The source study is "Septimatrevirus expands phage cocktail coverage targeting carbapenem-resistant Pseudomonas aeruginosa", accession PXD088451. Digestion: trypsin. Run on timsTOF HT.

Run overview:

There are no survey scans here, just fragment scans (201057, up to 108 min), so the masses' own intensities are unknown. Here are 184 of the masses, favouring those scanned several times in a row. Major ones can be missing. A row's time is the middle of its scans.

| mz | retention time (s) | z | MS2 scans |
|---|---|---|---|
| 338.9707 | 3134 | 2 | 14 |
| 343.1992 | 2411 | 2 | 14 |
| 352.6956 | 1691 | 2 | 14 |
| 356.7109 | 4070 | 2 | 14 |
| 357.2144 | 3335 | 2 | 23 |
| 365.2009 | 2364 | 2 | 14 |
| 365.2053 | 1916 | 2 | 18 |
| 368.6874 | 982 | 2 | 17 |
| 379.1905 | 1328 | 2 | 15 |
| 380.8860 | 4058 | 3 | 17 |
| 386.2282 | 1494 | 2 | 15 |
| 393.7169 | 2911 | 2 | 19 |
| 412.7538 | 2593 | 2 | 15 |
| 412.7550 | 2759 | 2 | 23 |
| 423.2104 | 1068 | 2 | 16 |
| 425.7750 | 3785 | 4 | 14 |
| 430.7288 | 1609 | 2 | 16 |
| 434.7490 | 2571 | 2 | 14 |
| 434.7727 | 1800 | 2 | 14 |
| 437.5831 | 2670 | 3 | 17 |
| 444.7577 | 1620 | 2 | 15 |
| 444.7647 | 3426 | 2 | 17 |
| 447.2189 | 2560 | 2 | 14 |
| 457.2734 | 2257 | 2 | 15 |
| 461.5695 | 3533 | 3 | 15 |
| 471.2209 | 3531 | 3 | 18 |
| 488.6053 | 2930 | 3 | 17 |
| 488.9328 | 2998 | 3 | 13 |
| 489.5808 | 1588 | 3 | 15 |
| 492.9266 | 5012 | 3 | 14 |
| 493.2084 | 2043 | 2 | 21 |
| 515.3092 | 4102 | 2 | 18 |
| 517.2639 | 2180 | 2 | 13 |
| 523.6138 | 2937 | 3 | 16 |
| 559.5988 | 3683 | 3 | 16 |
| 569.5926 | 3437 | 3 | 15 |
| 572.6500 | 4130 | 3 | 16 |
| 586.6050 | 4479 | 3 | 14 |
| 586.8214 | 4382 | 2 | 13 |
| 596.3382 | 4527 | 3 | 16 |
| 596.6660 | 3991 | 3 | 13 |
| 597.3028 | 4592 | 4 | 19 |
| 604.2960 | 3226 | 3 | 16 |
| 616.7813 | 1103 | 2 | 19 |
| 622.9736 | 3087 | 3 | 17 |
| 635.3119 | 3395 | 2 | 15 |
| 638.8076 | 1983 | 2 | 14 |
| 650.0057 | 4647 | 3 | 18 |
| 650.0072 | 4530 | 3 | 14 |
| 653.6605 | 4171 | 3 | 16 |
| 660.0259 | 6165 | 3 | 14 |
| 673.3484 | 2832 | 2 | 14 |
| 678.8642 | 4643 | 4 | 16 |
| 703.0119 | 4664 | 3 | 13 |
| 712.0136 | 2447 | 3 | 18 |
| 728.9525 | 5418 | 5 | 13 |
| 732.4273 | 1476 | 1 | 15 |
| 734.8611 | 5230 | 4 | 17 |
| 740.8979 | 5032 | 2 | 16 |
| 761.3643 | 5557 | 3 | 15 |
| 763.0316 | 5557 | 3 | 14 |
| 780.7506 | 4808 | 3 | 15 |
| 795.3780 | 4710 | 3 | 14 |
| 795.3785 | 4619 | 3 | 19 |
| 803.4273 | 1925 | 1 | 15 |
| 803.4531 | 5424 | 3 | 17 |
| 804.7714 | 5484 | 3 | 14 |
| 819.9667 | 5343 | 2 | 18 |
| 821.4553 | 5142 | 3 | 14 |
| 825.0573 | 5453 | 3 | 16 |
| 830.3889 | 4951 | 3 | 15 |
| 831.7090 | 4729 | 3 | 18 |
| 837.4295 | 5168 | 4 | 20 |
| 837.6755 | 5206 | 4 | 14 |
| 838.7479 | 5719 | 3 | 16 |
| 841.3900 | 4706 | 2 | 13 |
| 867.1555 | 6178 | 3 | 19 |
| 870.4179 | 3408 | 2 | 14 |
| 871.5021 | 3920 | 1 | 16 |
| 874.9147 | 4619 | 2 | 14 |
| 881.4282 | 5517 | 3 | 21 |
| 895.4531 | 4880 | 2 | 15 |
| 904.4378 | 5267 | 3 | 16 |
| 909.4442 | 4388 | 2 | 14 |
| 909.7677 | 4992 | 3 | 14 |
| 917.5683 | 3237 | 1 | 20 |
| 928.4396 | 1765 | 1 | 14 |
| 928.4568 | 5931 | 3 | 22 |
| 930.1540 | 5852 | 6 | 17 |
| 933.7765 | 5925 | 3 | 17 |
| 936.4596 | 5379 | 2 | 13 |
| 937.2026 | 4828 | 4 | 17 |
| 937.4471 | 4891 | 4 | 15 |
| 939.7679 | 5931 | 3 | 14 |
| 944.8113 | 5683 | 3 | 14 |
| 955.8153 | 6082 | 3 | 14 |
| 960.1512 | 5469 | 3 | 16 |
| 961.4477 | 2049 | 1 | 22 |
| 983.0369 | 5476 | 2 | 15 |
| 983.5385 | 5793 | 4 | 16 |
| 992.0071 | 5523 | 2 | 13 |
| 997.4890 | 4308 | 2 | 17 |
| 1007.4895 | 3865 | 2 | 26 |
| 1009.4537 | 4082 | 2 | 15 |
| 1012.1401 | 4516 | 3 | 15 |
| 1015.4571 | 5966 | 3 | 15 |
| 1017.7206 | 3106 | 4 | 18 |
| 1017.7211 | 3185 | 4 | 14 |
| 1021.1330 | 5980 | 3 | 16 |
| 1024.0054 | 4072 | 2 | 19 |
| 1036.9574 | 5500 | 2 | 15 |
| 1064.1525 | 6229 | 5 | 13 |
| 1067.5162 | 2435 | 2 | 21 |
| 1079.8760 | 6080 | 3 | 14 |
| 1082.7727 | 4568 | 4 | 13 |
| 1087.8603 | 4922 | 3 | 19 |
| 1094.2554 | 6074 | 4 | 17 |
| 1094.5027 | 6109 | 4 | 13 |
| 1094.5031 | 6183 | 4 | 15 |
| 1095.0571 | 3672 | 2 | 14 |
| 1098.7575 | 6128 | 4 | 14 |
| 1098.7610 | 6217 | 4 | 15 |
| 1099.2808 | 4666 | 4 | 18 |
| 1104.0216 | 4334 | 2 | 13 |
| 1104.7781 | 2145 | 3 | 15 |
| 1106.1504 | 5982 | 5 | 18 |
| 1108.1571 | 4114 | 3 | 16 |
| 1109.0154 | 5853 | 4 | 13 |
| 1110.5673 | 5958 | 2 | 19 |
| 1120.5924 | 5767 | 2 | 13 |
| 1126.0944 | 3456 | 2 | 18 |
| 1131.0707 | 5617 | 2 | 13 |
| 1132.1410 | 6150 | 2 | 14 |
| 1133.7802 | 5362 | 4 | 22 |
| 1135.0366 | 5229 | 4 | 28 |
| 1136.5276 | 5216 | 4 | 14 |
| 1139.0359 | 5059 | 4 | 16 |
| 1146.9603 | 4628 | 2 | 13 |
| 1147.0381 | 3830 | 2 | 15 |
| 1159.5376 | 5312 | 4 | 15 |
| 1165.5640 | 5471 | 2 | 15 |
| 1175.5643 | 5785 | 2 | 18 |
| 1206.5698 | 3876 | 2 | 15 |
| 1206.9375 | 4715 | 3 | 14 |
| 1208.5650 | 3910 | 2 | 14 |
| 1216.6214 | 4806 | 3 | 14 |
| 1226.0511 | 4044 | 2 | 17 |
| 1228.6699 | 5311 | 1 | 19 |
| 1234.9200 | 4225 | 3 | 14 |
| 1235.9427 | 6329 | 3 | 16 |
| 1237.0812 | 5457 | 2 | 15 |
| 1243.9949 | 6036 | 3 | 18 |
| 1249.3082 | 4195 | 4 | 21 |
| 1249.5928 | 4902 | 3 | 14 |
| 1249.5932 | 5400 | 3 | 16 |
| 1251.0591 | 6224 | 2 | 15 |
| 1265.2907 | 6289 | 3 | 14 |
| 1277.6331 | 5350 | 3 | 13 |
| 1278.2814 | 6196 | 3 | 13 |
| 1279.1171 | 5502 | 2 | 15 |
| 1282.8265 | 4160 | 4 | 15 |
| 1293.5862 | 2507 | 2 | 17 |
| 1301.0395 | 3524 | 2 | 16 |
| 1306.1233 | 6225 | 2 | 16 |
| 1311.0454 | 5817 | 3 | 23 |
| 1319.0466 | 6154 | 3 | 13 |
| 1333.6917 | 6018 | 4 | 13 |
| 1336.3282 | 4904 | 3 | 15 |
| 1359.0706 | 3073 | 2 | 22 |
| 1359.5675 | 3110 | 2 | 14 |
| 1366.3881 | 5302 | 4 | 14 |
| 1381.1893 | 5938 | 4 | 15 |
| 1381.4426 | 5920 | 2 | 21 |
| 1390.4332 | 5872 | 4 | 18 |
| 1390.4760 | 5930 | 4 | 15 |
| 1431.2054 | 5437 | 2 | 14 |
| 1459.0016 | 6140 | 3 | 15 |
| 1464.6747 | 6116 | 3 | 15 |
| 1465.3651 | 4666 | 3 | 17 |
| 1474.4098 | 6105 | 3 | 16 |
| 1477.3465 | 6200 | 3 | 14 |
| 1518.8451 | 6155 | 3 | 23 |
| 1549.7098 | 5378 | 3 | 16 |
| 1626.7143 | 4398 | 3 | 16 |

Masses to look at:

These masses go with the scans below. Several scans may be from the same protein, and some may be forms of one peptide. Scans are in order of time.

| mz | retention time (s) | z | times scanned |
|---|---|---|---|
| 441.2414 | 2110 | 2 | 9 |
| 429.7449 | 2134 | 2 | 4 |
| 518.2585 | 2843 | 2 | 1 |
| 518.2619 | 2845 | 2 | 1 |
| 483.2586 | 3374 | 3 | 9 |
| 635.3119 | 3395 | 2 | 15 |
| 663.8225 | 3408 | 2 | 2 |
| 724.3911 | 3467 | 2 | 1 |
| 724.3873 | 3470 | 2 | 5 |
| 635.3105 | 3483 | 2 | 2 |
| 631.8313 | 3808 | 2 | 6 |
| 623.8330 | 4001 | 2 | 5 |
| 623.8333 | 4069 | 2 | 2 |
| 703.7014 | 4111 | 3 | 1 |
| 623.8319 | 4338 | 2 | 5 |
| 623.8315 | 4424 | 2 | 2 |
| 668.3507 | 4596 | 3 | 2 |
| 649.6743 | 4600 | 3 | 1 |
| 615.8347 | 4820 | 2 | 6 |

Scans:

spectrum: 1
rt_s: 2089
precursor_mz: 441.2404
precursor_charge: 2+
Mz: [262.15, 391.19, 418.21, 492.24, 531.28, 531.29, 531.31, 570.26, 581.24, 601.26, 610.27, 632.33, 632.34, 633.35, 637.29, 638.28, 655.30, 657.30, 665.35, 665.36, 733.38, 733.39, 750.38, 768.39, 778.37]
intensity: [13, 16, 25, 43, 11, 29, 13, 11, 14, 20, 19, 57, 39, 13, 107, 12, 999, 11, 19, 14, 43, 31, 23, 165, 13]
Potential peptides:
* LIYTESR [almost certain]
Peaks accounted for: 262.15 (y2) | 391.19 (y3) | 492.24 (y4) | 637.29 (y5-H2O) | 638.28 (y5-NH3) | 655.30 (y5) | 750.38 (y6-H2O) | 768.39 (y6)

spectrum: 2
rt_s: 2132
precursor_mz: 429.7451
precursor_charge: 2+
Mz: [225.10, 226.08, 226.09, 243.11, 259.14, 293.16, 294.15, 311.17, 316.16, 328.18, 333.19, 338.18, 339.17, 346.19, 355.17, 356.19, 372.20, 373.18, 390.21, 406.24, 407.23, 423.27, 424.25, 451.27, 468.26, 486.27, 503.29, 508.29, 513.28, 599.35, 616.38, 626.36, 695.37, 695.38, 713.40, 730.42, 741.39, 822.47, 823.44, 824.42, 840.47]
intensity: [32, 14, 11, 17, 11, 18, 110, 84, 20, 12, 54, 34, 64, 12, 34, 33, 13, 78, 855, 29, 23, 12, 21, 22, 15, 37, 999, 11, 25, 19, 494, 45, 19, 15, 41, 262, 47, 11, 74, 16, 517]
Potential peptides:
* QNILGGTR [almost certain]
Peaks accounted for: 225.10 (b2-H2O) | 226.08 (b2-NH3) | 243.11 (b2) | 259.14 (y2-NH3) | 316.16 (y3-NH3) | 333.19 (y3) | 338.18 (b3-H2O) | 339.17 (b3-NH3) | 356.19 (b3) | 372.20 (y4-H2O) | 373.18 (y4-NH3) | 390.21 (y4) | 451.27 (b4-H2O) | 486.27 (y5-NH3) | 503.29 (y5) | 508.29 (b5-H2O) | 599.35 (y6-NH3) | 616.38 (y6) | 713.40 (y7-NH3) | 730.42 (y7)

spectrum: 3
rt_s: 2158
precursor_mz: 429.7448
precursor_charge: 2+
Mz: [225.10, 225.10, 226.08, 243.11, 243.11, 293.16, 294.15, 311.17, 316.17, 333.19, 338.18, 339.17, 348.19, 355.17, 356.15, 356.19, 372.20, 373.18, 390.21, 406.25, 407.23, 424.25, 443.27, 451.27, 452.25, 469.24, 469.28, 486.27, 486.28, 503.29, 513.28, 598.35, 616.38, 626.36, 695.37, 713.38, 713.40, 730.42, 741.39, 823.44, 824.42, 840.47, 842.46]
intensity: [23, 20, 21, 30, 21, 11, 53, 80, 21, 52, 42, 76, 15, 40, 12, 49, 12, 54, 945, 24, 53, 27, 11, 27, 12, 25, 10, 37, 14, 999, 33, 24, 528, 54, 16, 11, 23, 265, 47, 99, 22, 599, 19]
Same precursor as scan 2 and at about the same time. The peaks in common include that scan's b2, b3, y3, y4, y5, y6 and y7.
Potential peptides:
* QNILGGTR [almost certain]
Peaks accounted for: 225.10 (b2-H2O) | 226.08 (b2-NH3) | 243.11 (b2) | 316.17 (y3-NH3) | 333.19 (y3) | 338.18 (b3-H2O) | 339.17 (b3-NH3) | 356.19 (b3) | 372.20 (y4-H2O) | 373.18 (y4-NH3) | 390.21 (y4) | 451.27 (b4-H2O) | 452.25 (b4-NH3) | 469.28 (b4) | 486.27 (y5-NH3) | 503.29 (y5) | 616.38 (y6) | 713.40 (y7-NH3) | 730.42 (y7)

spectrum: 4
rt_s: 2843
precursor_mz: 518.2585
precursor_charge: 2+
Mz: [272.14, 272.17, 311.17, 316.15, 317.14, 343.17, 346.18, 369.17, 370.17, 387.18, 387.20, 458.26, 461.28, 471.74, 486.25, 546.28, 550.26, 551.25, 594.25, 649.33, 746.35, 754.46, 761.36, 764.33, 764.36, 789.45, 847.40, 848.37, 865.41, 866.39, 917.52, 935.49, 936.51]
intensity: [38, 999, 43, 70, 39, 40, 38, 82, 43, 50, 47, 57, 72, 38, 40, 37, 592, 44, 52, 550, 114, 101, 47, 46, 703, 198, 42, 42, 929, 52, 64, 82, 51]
Potential peptides:
* GITDVYDPR [almost certain]
Peaks accounted for: 272.17 (y2) | 316.15 (internal TDV) | 369.17 (b4-H2O) | 370.17 (y3-NH3) | 387.18 (b4) | 387.20 (y3) | 486.25 (b5) | 550.26 (y4) | 649.33 (y5) | 746.35 (b7-H2O) | 764.36 (b7) | 847.40 (y7-H2O) | 848.37 (y7-NH3) | 865.41 (y7)

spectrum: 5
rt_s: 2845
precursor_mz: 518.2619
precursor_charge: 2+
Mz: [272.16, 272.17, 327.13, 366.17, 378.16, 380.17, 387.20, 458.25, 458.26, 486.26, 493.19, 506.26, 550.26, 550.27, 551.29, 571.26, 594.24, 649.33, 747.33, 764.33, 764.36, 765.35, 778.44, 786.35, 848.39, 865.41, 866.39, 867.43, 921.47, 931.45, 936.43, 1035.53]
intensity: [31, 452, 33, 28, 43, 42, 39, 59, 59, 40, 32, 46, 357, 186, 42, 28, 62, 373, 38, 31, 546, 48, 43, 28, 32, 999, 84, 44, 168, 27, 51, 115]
Same precursor as scan 4 and at about the same time. The peaks in common include that scan's b5, y2, y3, y4 and y7.
Potential peptides:
* GITDVYDPR [almost certain]
Peaks accounted for: 272.16 (b3) | 272.17 (y2) | 387.20 (y3) | 458.26 (a5) | 486.26 (b5) | 493.19 (internal DVYD) | 550.26 (y4) | 649.33 (b6) | 747.33 (y6-NH3) | 764.36 (y6) | 848.39 (y7-NH3) | 865.41 (y7)

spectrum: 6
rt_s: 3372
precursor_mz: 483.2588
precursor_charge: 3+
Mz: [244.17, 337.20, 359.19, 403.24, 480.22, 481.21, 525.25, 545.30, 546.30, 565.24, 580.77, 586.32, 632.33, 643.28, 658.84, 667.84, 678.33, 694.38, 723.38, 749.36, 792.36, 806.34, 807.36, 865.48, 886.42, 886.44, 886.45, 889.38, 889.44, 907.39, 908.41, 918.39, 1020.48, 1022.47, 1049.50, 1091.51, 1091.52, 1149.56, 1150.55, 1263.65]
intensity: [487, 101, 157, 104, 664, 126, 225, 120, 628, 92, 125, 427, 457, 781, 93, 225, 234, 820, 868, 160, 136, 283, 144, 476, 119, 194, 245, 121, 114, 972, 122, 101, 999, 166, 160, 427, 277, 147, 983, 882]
Potential peptides:
* LALTYYHGGLDPK [almost certain]
Peaks accounted for: 244.17 (y2) | 359.19 (y3) | 525.25 (y9^2+) | 565.24 (internal TYYH) | 586.32 (y6) | 632.33 (y11^2+) | 658.84 (y12-H2O^2+) | 667.84 (y12^2+) | 723.38 (y7) | 886.44 (y8) | 1049.50 (y9) | 1150.55 (y10) | 1263.65 (y11)

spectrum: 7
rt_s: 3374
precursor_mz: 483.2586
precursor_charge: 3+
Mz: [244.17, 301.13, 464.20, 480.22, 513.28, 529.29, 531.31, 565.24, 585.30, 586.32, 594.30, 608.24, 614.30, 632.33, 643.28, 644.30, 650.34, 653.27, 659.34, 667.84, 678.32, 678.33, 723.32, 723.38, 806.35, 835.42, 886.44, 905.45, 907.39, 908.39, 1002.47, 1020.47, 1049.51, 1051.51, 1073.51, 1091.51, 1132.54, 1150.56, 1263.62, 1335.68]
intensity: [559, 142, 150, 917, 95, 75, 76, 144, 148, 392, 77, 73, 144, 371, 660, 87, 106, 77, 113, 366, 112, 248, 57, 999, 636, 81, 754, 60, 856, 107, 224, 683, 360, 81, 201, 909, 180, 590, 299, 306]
Same precursor as scan 6 and at about the same time. Shared peaks include scan 6's y6, y7, y8, y9, y10, y11, y11^2+ and y12^2+.
Potential peptides:
* LALTYYHGGLDPK [almost certain]
Peaks accounted for: 244.17 (y2) | 464.20 (internal YYH) | 529.29 (y5) | 586.32 (y6) | 632.33 (y11^2+) | 667.84 (y12^2+) | 723.38 (y7) | 886.44 (y8) | 1049.51 (y9) | 1132.54 (y10-H2O) | 1150.56 (y10) | 1263.62 (y11)

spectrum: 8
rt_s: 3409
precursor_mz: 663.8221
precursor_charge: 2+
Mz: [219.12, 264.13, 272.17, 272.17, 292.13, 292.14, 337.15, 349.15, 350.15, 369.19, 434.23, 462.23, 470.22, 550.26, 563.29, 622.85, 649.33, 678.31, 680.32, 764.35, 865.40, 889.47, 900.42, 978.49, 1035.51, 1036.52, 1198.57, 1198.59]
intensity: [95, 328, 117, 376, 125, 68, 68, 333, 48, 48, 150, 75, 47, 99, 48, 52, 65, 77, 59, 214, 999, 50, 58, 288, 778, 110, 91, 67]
Relative to scan 5, the neutral mass is about 291.12 Da heavier. The peaks in common include that scan's y2, y4, y6 and y7. Moved by the same mass: that scan's b3 to 563.29 (b5 here).
Potential peptides:
* (+57.02)-AYGITDVYDPR [highly likely]
Peaks accounted for: 264.13 (a2) | 272.17 (y2) | 292.13 (b2) | 349.15 (b3) | 369.19 (y3-H2O) | 462.23 (b4) | 550.26 (y4) | 563.29 (b5) | 649.33 (y5) | 678.31 (b6) | 764.35 (y6) | 865.40 (y7) | 978.49 (y8) | 1035.51 (y9) | 1198.57 (y10)

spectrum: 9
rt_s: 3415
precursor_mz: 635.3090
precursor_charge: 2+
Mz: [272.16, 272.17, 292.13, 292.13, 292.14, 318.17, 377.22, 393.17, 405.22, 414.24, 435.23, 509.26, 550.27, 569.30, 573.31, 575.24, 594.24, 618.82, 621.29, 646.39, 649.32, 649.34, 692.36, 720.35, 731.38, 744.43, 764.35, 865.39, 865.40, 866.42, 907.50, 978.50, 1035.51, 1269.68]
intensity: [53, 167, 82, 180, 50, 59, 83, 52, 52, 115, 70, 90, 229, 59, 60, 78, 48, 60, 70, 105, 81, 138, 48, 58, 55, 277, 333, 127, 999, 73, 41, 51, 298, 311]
Relative to scan 8, the neutral mass is about 57.03 Da lighter. The peaks in common include that scan's y2, y4, y5, y6, y7, y8 and y9. Shifted by that mass: that scan's b3 to 292.13, b6 to 621.29.
Potential peptides:
* AYGITDVYDPR [almost certain]
Peaks accounted for: 272.16 (internal GIT) | 272.17 (y2) | 292.13 (b3) | 377.22 (a4) | 405.22 (b4) | 435.23 (internal YGIT) | 509.26 (y9-H2O^2+) | 550.27 (y4) | 621.29 (b6) | 649.34 (y5) | 692.36 (a7) | 720.35 (b7) | 764.35 (y6) | 865.40 (y7) | 978.50 (y8) | 1035.51 (y9)

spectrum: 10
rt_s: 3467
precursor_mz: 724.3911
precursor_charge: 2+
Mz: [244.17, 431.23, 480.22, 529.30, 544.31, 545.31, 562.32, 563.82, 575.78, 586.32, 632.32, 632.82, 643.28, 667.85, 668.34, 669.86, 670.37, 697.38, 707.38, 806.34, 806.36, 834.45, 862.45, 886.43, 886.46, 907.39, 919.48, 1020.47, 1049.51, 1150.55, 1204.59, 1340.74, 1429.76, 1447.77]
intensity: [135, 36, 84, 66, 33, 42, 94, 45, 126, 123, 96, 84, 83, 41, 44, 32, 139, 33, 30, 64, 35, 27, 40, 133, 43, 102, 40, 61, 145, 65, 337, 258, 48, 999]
The same neutral mass as scan 6, at another charge, but 2 min later. The peaks in common include that scan's y2, y6, y8, y9, y10, y11^2+ and y12^2+.
Potential peptides:
* LALTYYHGGLDPK [highly likely]
Peaks accounted for: 244.17 (y2) | 529.30 (y5) | 544.31 (b5-H2O) | 562.32 (b5) | 575.78 (y10^2+) | 586.32 (y6) | 632.32 (y11^2+) | 667.85 (y12^2+) | 707.38 (b6-H2O) | 834.45 (a7) | 862.45 (b7) | 886.43 (y8) | 919.48 (b8) | 1049.51 (y9) | 1150.55 (y10) | 1204.59 (b11) | 1447.77 (precursor)

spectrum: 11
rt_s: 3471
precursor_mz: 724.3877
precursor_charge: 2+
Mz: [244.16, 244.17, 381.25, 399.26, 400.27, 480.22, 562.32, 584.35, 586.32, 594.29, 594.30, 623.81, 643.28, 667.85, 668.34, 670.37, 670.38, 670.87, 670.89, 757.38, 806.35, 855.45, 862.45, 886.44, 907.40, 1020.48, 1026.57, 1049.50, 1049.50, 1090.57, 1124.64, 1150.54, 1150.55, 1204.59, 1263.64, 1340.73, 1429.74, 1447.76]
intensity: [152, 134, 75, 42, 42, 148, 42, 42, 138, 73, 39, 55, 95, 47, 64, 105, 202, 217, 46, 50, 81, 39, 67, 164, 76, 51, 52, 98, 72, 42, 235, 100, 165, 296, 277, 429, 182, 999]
Same neutral mass as scan 6, in a different charge state, but 2 min later. Shared peaks include scan 6's y2, y6, y8, y9, y10, y11 and y12^2+.
Potential peptides:
* LALTYYHGGLDPK [almost certain]
Peaks accounted for: 244.16 (y2) | 381.25 (b4-H2O) | 399.26 (b4) | 562.32 (b5) | 586.32 (y6) | 623.81 (y11-NH3^2+) | 667.85 (y12^2+) | 862.45 (b7) | 886.44 (y8) | 1049.50 (y9) | 1150.55 (y10) | 1204.59 (b11) | 1263.64 (y11) | 1447.76 (precursor)

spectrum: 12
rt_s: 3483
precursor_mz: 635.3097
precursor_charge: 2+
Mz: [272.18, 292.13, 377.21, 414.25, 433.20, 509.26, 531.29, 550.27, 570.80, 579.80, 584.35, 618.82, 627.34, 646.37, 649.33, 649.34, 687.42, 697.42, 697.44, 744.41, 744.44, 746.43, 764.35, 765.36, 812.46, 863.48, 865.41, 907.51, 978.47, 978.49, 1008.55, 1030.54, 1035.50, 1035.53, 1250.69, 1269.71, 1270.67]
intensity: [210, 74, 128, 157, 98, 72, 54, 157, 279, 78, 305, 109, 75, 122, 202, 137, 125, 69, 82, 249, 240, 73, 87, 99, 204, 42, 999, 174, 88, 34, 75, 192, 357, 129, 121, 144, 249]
Same precursor as scan 9. The peaks in common include that scan's b3, y2, y4, y5, y6, y7, y8 and y9.
Potential peptides:
* AYGITDVYDPR [almost certain]
Peaks accounted for: 272.18 (y2) | 292.13 (b3) | 433.20 (y7^2+) | 509.26 (y9-H2O^2+) | 550.27 (y4) | 649.33 (y5) | 764.35 (y6) | 865.41 (y7) | 978.49 (y8) | 1035.50 (y9)

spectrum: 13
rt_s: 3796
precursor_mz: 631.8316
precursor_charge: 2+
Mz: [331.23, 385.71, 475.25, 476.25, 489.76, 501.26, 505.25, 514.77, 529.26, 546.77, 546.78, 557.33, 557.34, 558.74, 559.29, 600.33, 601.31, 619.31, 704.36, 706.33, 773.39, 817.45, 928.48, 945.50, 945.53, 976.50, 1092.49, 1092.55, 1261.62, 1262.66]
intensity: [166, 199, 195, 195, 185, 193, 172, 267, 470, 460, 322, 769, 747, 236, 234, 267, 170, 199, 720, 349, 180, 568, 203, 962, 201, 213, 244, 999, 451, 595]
Potential peptides:
* GLM(+15.99)QLM(+15.99)PEIAK [almost certain]
Peaks accounted for: 331.23 (y3) | 514.77 (y9-CH4SO^2+) | 546.77 (y9^2+) | 557.33 (y5) | 559.29 (b5) | 704.36 (y6) | 706.33 (b6) | 817.45 (y7) | 928.48 (y8-NH3) | 945.50 (y8) | 1092.55 (y9)

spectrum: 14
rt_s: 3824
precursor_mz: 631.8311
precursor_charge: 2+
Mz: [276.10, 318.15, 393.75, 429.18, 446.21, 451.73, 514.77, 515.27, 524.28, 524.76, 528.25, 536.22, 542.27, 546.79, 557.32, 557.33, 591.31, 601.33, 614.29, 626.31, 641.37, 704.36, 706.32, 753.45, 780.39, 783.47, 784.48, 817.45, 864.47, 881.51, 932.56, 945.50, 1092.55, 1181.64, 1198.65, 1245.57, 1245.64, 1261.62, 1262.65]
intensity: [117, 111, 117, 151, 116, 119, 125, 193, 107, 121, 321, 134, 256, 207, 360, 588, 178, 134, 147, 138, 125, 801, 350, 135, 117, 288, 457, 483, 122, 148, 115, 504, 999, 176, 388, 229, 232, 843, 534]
Same precursor as scan 13 and at about the same time. The peaks in common include scan 13's b6, y5, y6, y7, y8 and y9.
Potential peptides:
* GLM(+15.99)QLM(+15.99)PEIAK [almost certain]
Peaks accounted for: 318.15 (b3) | 429.18 (b4-NH3) | 446.21 (b4) | 536.22 (internal M(+15.99)QLM(+15.99)) | 542.27 (b5-NH3) | 557.33 (y5) | 704.36 (y6) | 706.32 (b6) | 753.45 (y7-CH4SO) | 817.45 (y7) | 881.51 (y8-CH4SO) | 945.50 (y8) | 1092.55 (y9) | 1262.65 (precursor)

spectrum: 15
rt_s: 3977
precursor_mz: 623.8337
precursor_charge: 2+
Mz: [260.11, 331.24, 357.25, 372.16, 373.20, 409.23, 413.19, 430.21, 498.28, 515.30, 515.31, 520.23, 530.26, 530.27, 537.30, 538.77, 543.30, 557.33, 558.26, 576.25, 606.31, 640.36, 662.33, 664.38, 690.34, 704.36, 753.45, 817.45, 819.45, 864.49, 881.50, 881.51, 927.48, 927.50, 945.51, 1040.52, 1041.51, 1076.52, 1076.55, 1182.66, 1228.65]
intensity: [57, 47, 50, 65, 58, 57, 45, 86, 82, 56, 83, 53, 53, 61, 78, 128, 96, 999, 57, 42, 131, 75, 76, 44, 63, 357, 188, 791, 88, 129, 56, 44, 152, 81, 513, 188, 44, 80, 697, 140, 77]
Against scan 14, the neutral mass is about 15.99 Da lighter. Shared peaks include that scan's y5, y6, y7 and y8. Moved by the same mass: scan 14's b4 to 430.21, b6 to 690.34, y9 to 1076.55.
Potential peptides:
* GLMQLM(+15.99)PEIAK [almost certain]
Peaks accounted for: 260.11 (internal MQ) | 331.24 (y3) | 409.23 (y7^2+) | 430.21 (b4) | 520.23 (internal MQLM(+15.99)) | 530.26 (y9-NH3^2+) | 538.77 (y9^2+) | 543.30 (b5) | 557.33 (y5) | 662.33 (a6) | 690.34 (b6) | 704.36 (y6) | 753.45 (y7-CH4SO) | 817.45 (y7) | 881.51 (y8-CH4SO) | 927.50 (y8-H2O) | 945.51 (y8) | 1076.55 (y9)

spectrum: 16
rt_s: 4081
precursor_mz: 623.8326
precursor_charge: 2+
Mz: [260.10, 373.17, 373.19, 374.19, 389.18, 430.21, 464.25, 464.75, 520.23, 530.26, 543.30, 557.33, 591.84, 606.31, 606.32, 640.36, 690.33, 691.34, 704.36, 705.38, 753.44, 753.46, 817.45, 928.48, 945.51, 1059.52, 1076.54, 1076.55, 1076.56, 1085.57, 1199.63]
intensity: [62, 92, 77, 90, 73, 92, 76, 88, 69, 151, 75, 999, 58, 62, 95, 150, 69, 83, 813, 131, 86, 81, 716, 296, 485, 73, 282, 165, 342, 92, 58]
Same precursor as scan 15, but 2 min later. Recurring here: that scan's b4, b5, b6, y5, y6, y7, y8 and y9.
Potential peptides:
* GLMQLM(+15.99)PEIAK [almost certain]
Peaks accounted for: 373.19 (internal LMQ) | 389.18 (internal QLM(+15.99)) | 430.21 (b4) | 464.25 (y8-H2O^2+) | 464.75 (y8-H2O^2+ M+1) | 520.23 (internal MQLM(+15.99)) | 530.26 (y9-NH3^2+) | 543.30 (b5) | 557.33 (y5) | 640.36 (y6-CH4SO) | 690.33 (b6) | 704.36 (y6) | 817.45 (y7) | 928.48 (y8-NH3) | 945.51 (y8) | 1059.52 (y9-NH3) | 1076.55 (y9)

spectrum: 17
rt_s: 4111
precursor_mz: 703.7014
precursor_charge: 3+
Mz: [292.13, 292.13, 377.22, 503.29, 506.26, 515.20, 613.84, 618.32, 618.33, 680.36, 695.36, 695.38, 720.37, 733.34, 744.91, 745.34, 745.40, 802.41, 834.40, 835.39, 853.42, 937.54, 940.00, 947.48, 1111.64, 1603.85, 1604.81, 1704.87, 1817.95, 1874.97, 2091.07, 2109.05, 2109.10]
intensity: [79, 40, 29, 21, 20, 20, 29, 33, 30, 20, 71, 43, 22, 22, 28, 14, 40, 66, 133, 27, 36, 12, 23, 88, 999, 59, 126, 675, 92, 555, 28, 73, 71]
Compared with scan 12, the neutral mass is about 839.48 Da heavier. The peaks in common include that scan's b3. Shifted by that mass: that scan's y2 to 1111.64 (y10 here), y6 to 1603.85 (y14 here), y7 to 1704.87 (y15 here), y8 to 1817.95 (y16 here), y9 to 1874.97 (y17 here).
Potential peptides:
* AYGITDVYDPRQNILGGTR [almost certain]
Peaks accounted for: 292.13 (b3) | 503.29 (y5) | 506.26 (b5) | 613.84 (y11^2+) | 695.36 (y12^2+) | 720.37 (b7) | 744.91 (y13^2+) | 802.41 (y14^2+) | 1111.64 (y10) | 1603.85 (y14) | 1704.87 (y15) | 1817.95 (y16) | 1874.97 (y17)

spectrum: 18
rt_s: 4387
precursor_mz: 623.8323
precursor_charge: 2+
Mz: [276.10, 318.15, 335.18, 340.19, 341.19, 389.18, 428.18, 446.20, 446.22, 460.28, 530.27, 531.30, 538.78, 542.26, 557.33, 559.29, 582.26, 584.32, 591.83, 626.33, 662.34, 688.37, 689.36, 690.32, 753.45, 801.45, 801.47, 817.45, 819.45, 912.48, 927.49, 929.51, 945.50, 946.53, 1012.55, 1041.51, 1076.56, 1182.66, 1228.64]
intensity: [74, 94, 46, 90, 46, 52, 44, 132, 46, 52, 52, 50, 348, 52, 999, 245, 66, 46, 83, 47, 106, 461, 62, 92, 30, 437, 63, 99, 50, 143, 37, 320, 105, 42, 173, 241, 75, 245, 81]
The same precursor as scan 16, but 5 min later. A modification may sit on another residue here, which would move the fragments between the two sites. Recurring here: that scan's b6, y5 and y9.
Potential peptides:
* GLM(+15.99)QLMPEIAK [almost certain]
Peaks accounted for: 276.10 (internal M(+15.99)Q) | 318.15 (b3) | 340.19 (internal PEI) | 446.20 (b4) | 460.28 (y4) | 530.27 (y9-NH3^2+) | 531.30 (a5) | 538.78 (y9^2+) | 542.26 (b5-NH3) | 557.33 (y5) | 559.29 (b5) | 591.83 (precursor-CH4SO^2+) | 626.33 (b6-CH4SO) | 662.34 (a6) | 688.37 (y6) | 690.32 (b6) | 801.45 (y7) | 912.48 (y8-NH3) | 929.51 (y8) | 1012.55 (y9-CH4SO) | 1076.56 (y9)

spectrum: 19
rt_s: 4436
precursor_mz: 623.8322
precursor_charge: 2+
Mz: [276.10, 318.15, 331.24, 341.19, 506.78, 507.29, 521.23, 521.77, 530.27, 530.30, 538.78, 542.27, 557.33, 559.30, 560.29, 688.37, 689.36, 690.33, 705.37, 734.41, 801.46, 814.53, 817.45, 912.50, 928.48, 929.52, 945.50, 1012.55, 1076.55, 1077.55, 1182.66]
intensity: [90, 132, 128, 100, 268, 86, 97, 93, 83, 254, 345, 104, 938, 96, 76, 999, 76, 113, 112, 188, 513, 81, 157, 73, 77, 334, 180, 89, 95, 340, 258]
Same precursor as scan 18. The peaks in common include that scan's b5, b6, y5, y6, y7, y8, y9 and y9^2+.
Potential peptides:
* GLM(+15.99)QLMPEIAK [almost certain]
Peaks accounted for: 276.10 (internal M(+15.99)Q) | 318.15 (b3) | 331.24 (y3) | 506.78 (y9-CH4SO^2+) | 530.27 (y9-NH3^2+) | 538.78 (y9^2+) | 542.27 (b5-NH3) | 557.33 (y5) | 559.30 (b5) | 688.37 (y6) | 690.33 (b6) | 801.46 (y7) | 912.50 (y8-NH3) | 929.52 (y8) | 1012.55 (y9-CH4SO) | 1076.55 (y9)

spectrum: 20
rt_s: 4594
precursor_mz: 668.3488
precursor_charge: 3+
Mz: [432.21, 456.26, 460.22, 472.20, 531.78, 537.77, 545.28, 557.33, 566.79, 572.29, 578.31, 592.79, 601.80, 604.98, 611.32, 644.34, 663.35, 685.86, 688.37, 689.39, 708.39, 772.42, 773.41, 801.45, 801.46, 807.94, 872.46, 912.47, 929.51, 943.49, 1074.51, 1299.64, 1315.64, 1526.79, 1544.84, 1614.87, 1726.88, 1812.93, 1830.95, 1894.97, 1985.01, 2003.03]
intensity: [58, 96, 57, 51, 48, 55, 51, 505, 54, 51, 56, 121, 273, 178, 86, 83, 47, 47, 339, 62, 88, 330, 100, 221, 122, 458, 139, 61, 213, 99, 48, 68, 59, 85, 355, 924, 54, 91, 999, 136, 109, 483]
Against scan 18, this peptide measures about 756.37 Da heavier. Shared peaks include that scan's y5, y6, y7 and y8. Moved by the same mass: scan 18's b3 to 1074.51 (b11 here).
Potential peptides:
* ATSEAGAK(+57.02)GLMQLMPEIAK [more likely than not]
Peaks accounted for: 456.26 (y8-H2O^2+) | 537.77 (b11^2+) | 557.33 (y5) | 578.31 (y10-H2O^2+) | 592.79 (b12-H2O^2+) | 601.80 (b12^2+) | 688.37 (y6) | 708.39 (y12^2+) | 772.42 (y14^2+) | 801.45 (y7) | 807.94 (y15^2+) | 872.46 (y16^2+) | 912.47 (y8-NH3) | 929.51 (y8) | 943.49 (b10) | 1074.51 (b11) | 1526.79 (y14-NH3) | 1614.87 (y15) | 1726.88 (y16-NH3) | 1812.93 (y17-H2O) | 1830.95 (y17) | 2003.03 (precursor)

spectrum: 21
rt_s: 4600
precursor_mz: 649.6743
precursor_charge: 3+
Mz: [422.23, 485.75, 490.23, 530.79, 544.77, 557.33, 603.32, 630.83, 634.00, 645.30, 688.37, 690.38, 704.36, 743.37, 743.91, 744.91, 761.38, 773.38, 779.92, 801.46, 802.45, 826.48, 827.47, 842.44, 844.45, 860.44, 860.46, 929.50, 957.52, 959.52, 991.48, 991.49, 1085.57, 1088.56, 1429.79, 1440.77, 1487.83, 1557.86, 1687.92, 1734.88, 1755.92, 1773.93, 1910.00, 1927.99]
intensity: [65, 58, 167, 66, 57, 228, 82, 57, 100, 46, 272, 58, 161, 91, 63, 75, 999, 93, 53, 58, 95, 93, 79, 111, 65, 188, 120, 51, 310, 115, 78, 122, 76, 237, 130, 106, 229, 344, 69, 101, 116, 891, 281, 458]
Potential peptides:
* ATSEAGAKGLMQLMPEIAK picked at isotope +1 [highly likely]
* ATSEAGAKGLMQ(+0.98)LMPEIAK [less likely]
Fragments explained for the first candidate: 530.79 (y9^2+) | 557.33 (y5) | 688.37 (y6) | 743.91 (y14^2+) | 773.38 (b9) | 801.46 (y7) | 1429.79 (y13) | 1557.86 (y15) | 1755.92 (y17-H2O) | 1773.93 (y17)

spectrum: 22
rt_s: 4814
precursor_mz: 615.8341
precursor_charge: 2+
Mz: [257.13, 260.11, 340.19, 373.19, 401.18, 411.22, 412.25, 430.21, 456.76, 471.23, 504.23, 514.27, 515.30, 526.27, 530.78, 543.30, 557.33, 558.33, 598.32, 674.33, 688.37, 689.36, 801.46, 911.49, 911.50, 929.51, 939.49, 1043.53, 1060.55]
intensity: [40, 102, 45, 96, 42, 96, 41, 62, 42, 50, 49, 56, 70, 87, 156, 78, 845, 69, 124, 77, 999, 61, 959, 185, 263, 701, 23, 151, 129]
Relative to scan 19, this peptide measures about 16.00 Da lighter. Recurring here: scan 19's y5, y6, y7 and y8. Moved by the same mass, divided by the ion's charge: that scan's b5 to 543.30, b6 to 674.33, y9 to 1060.55, y9^2+ to 530.78.
Potential peptides:
* GLMQLMPEIAK [almost certain]
Peaks accounted for: 260.11 (internal MQ) | 340.19 (internal PEI) | 430.21 (b4) | 471.23 (internal LMPE) | 504.23 (internal MQLM) | 515.30 (a5) | 526.27 (b5-NH3) | 530.78 (y9^2+) | 543.30 (b5) | 557.33 (y5) | 674.33 (b6) | 688.37 (y6) | 801.46 (y7) | 911.50 (y8-H2O) | 929.51 (y8) | 1043.53 (y9-NH3) | 1060.55 (y9)

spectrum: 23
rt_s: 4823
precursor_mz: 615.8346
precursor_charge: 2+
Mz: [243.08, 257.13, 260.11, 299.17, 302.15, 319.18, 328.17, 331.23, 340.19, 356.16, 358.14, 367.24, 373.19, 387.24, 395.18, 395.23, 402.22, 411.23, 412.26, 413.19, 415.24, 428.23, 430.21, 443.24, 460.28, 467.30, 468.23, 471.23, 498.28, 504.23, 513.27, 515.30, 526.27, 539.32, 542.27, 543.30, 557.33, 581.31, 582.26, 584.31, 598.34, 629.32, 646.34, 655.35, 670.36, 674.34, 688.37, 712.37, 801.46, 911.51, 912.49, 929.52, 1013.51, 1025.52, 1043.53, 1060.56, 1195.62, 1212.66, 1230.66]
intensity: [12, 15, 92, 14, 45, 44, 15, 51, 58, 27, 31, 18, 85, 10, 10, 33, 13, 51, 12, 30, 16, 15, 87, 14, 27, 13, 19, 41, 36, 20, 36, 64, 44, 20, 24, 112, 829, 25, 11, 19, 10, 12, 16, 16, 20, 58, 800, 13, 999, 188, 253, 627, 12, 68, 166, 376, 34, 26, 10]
Same precursor as scan 22 and at about the same time. The peaks in common include that scan's b4, b5, b6, y5, y6, y7, y8 and y9.
Potential peptides:
* GLMQLMPEIAK [almost certain]
Peaks accounted for: 260.11 (internal MQ) | 302.15 (b3) | 331.23 (y3) | 340.19 (internal PEI) | 358.14 (internal MPE) | 373.19 (internal LMQ) | 402.22 (a4) | 411.23 (internal PEIA) | 413.19 (b4-NH3) | 430.21 (b4) | 460.28 (y4) | 471.23 (internal LMPE) | 504.23 (internal MQLM) | 515.30 (a5) | 526.27 (b5-NH3) | 539.32 (y5-H2O) | 543.30 (b5) | 557.33 (y5) | 646.34 (a6) | 670.36 (y6-H2O) | 674.34 (b6) | 688.37 (y6) | 801.46 (y7) | 911.51 (y8-H2O) | 912.49 (y8-NH3) | 929.52 (y8) | 1013.51 (b9) | 1043.53 (y9-NH3) | 1060.56 (y9) | 1230.66 (precursor)

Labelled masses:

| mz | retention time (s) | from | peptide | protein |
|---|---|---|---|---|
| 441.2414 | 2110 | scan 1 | LIYTESR | Internal (Core) protein (A0A6M4B765) |
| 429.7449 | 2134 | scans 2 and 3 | QNILGGTR | Internal (Core) protein (A0A6M4B765) |
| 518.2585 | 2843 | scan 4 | GITDVYDPR | Internal (Core) protein (A0A6M4B765) |
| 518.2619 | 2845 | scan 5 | GITDVYDPR | Internal (Core) protein (A0A6M4B765) |
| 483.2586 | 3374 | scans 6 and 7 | LALTYYHGGLDPK | Internal (Core) protein (A0A6M4B765) |
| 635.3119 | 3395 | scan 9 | AYGITDVYDPR | Internal (Core) protein (A0A6M4B765) |
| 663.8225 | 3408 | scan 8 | (+57.02)-AYGITDVYDPR | Internal (Core) protein (A0A6M4B765) |
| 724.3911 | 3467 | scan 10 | LALTYYHGGLDPK | Internal (Core) protein (A0A6M4B765) |
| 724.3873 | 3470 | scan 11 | LALTYYHGGLDPK | Internal (Core) protein (A0A6M4B765) |
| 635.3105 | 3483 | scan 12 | AYGITDVYDPR | Internal (Core) protein (A0A6M4B765) |
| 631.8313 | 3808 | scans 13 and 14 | GLM(+15.99)QLM(+15.99)PEIAK | Internal (Core) protein (A0A6M4B765) |
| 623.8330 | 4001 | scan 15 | GLMQLM(+15.99)PEIAK | Internal (Core) protein (A0A6M4B765) |
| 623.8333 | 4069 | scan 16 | GLMQLM(+15.99)PEIAK | Internal (Core) protein (A0A6M4B765) |
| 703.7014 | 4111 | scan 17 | AYGITDVYDPRQNILGGTR | Internal (Core) protein (A0A6M4B765) |
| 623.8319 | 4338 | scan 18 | GLM(+15.99)QLMPEIAK | Internal (Core) protein (A0A6M4B765) |
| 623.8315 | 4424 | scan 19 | GLM(+15.99)QLMPEIAK | Internal (Core) protein (A0A6M4B765) |
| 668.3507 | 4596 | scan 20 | ATSEAGAK(+57.02)GLMQLMPEIAK (uncertain) | Internal (Core) protein (A0A6M4B765), if the peptide is right |
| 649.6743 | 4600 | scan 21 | ATSEAGAKGLMQLMPEIAK picked at isotope +1 | Internal (Core) protein (A0A6M4B765) |
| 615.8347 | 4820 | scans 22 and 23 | GLMQLMPEIAK | Internal (Core) protein (A0A6M4B765) |

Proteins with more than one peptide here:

- Scans 1, 2, 3, 4, 5, 6, 7, 8, 9, 10, 11, 12, 13, 14, 15, 16, 17, 18, 19, 21, 22 and 23: 8 peptides of Internal (Core) protein (A0A6M4B765, Pseudomonas phage Epa15). These scans cover residues 508-514, 519-556 and 571-583 of its 858 residues. Scan 20 may belong here too.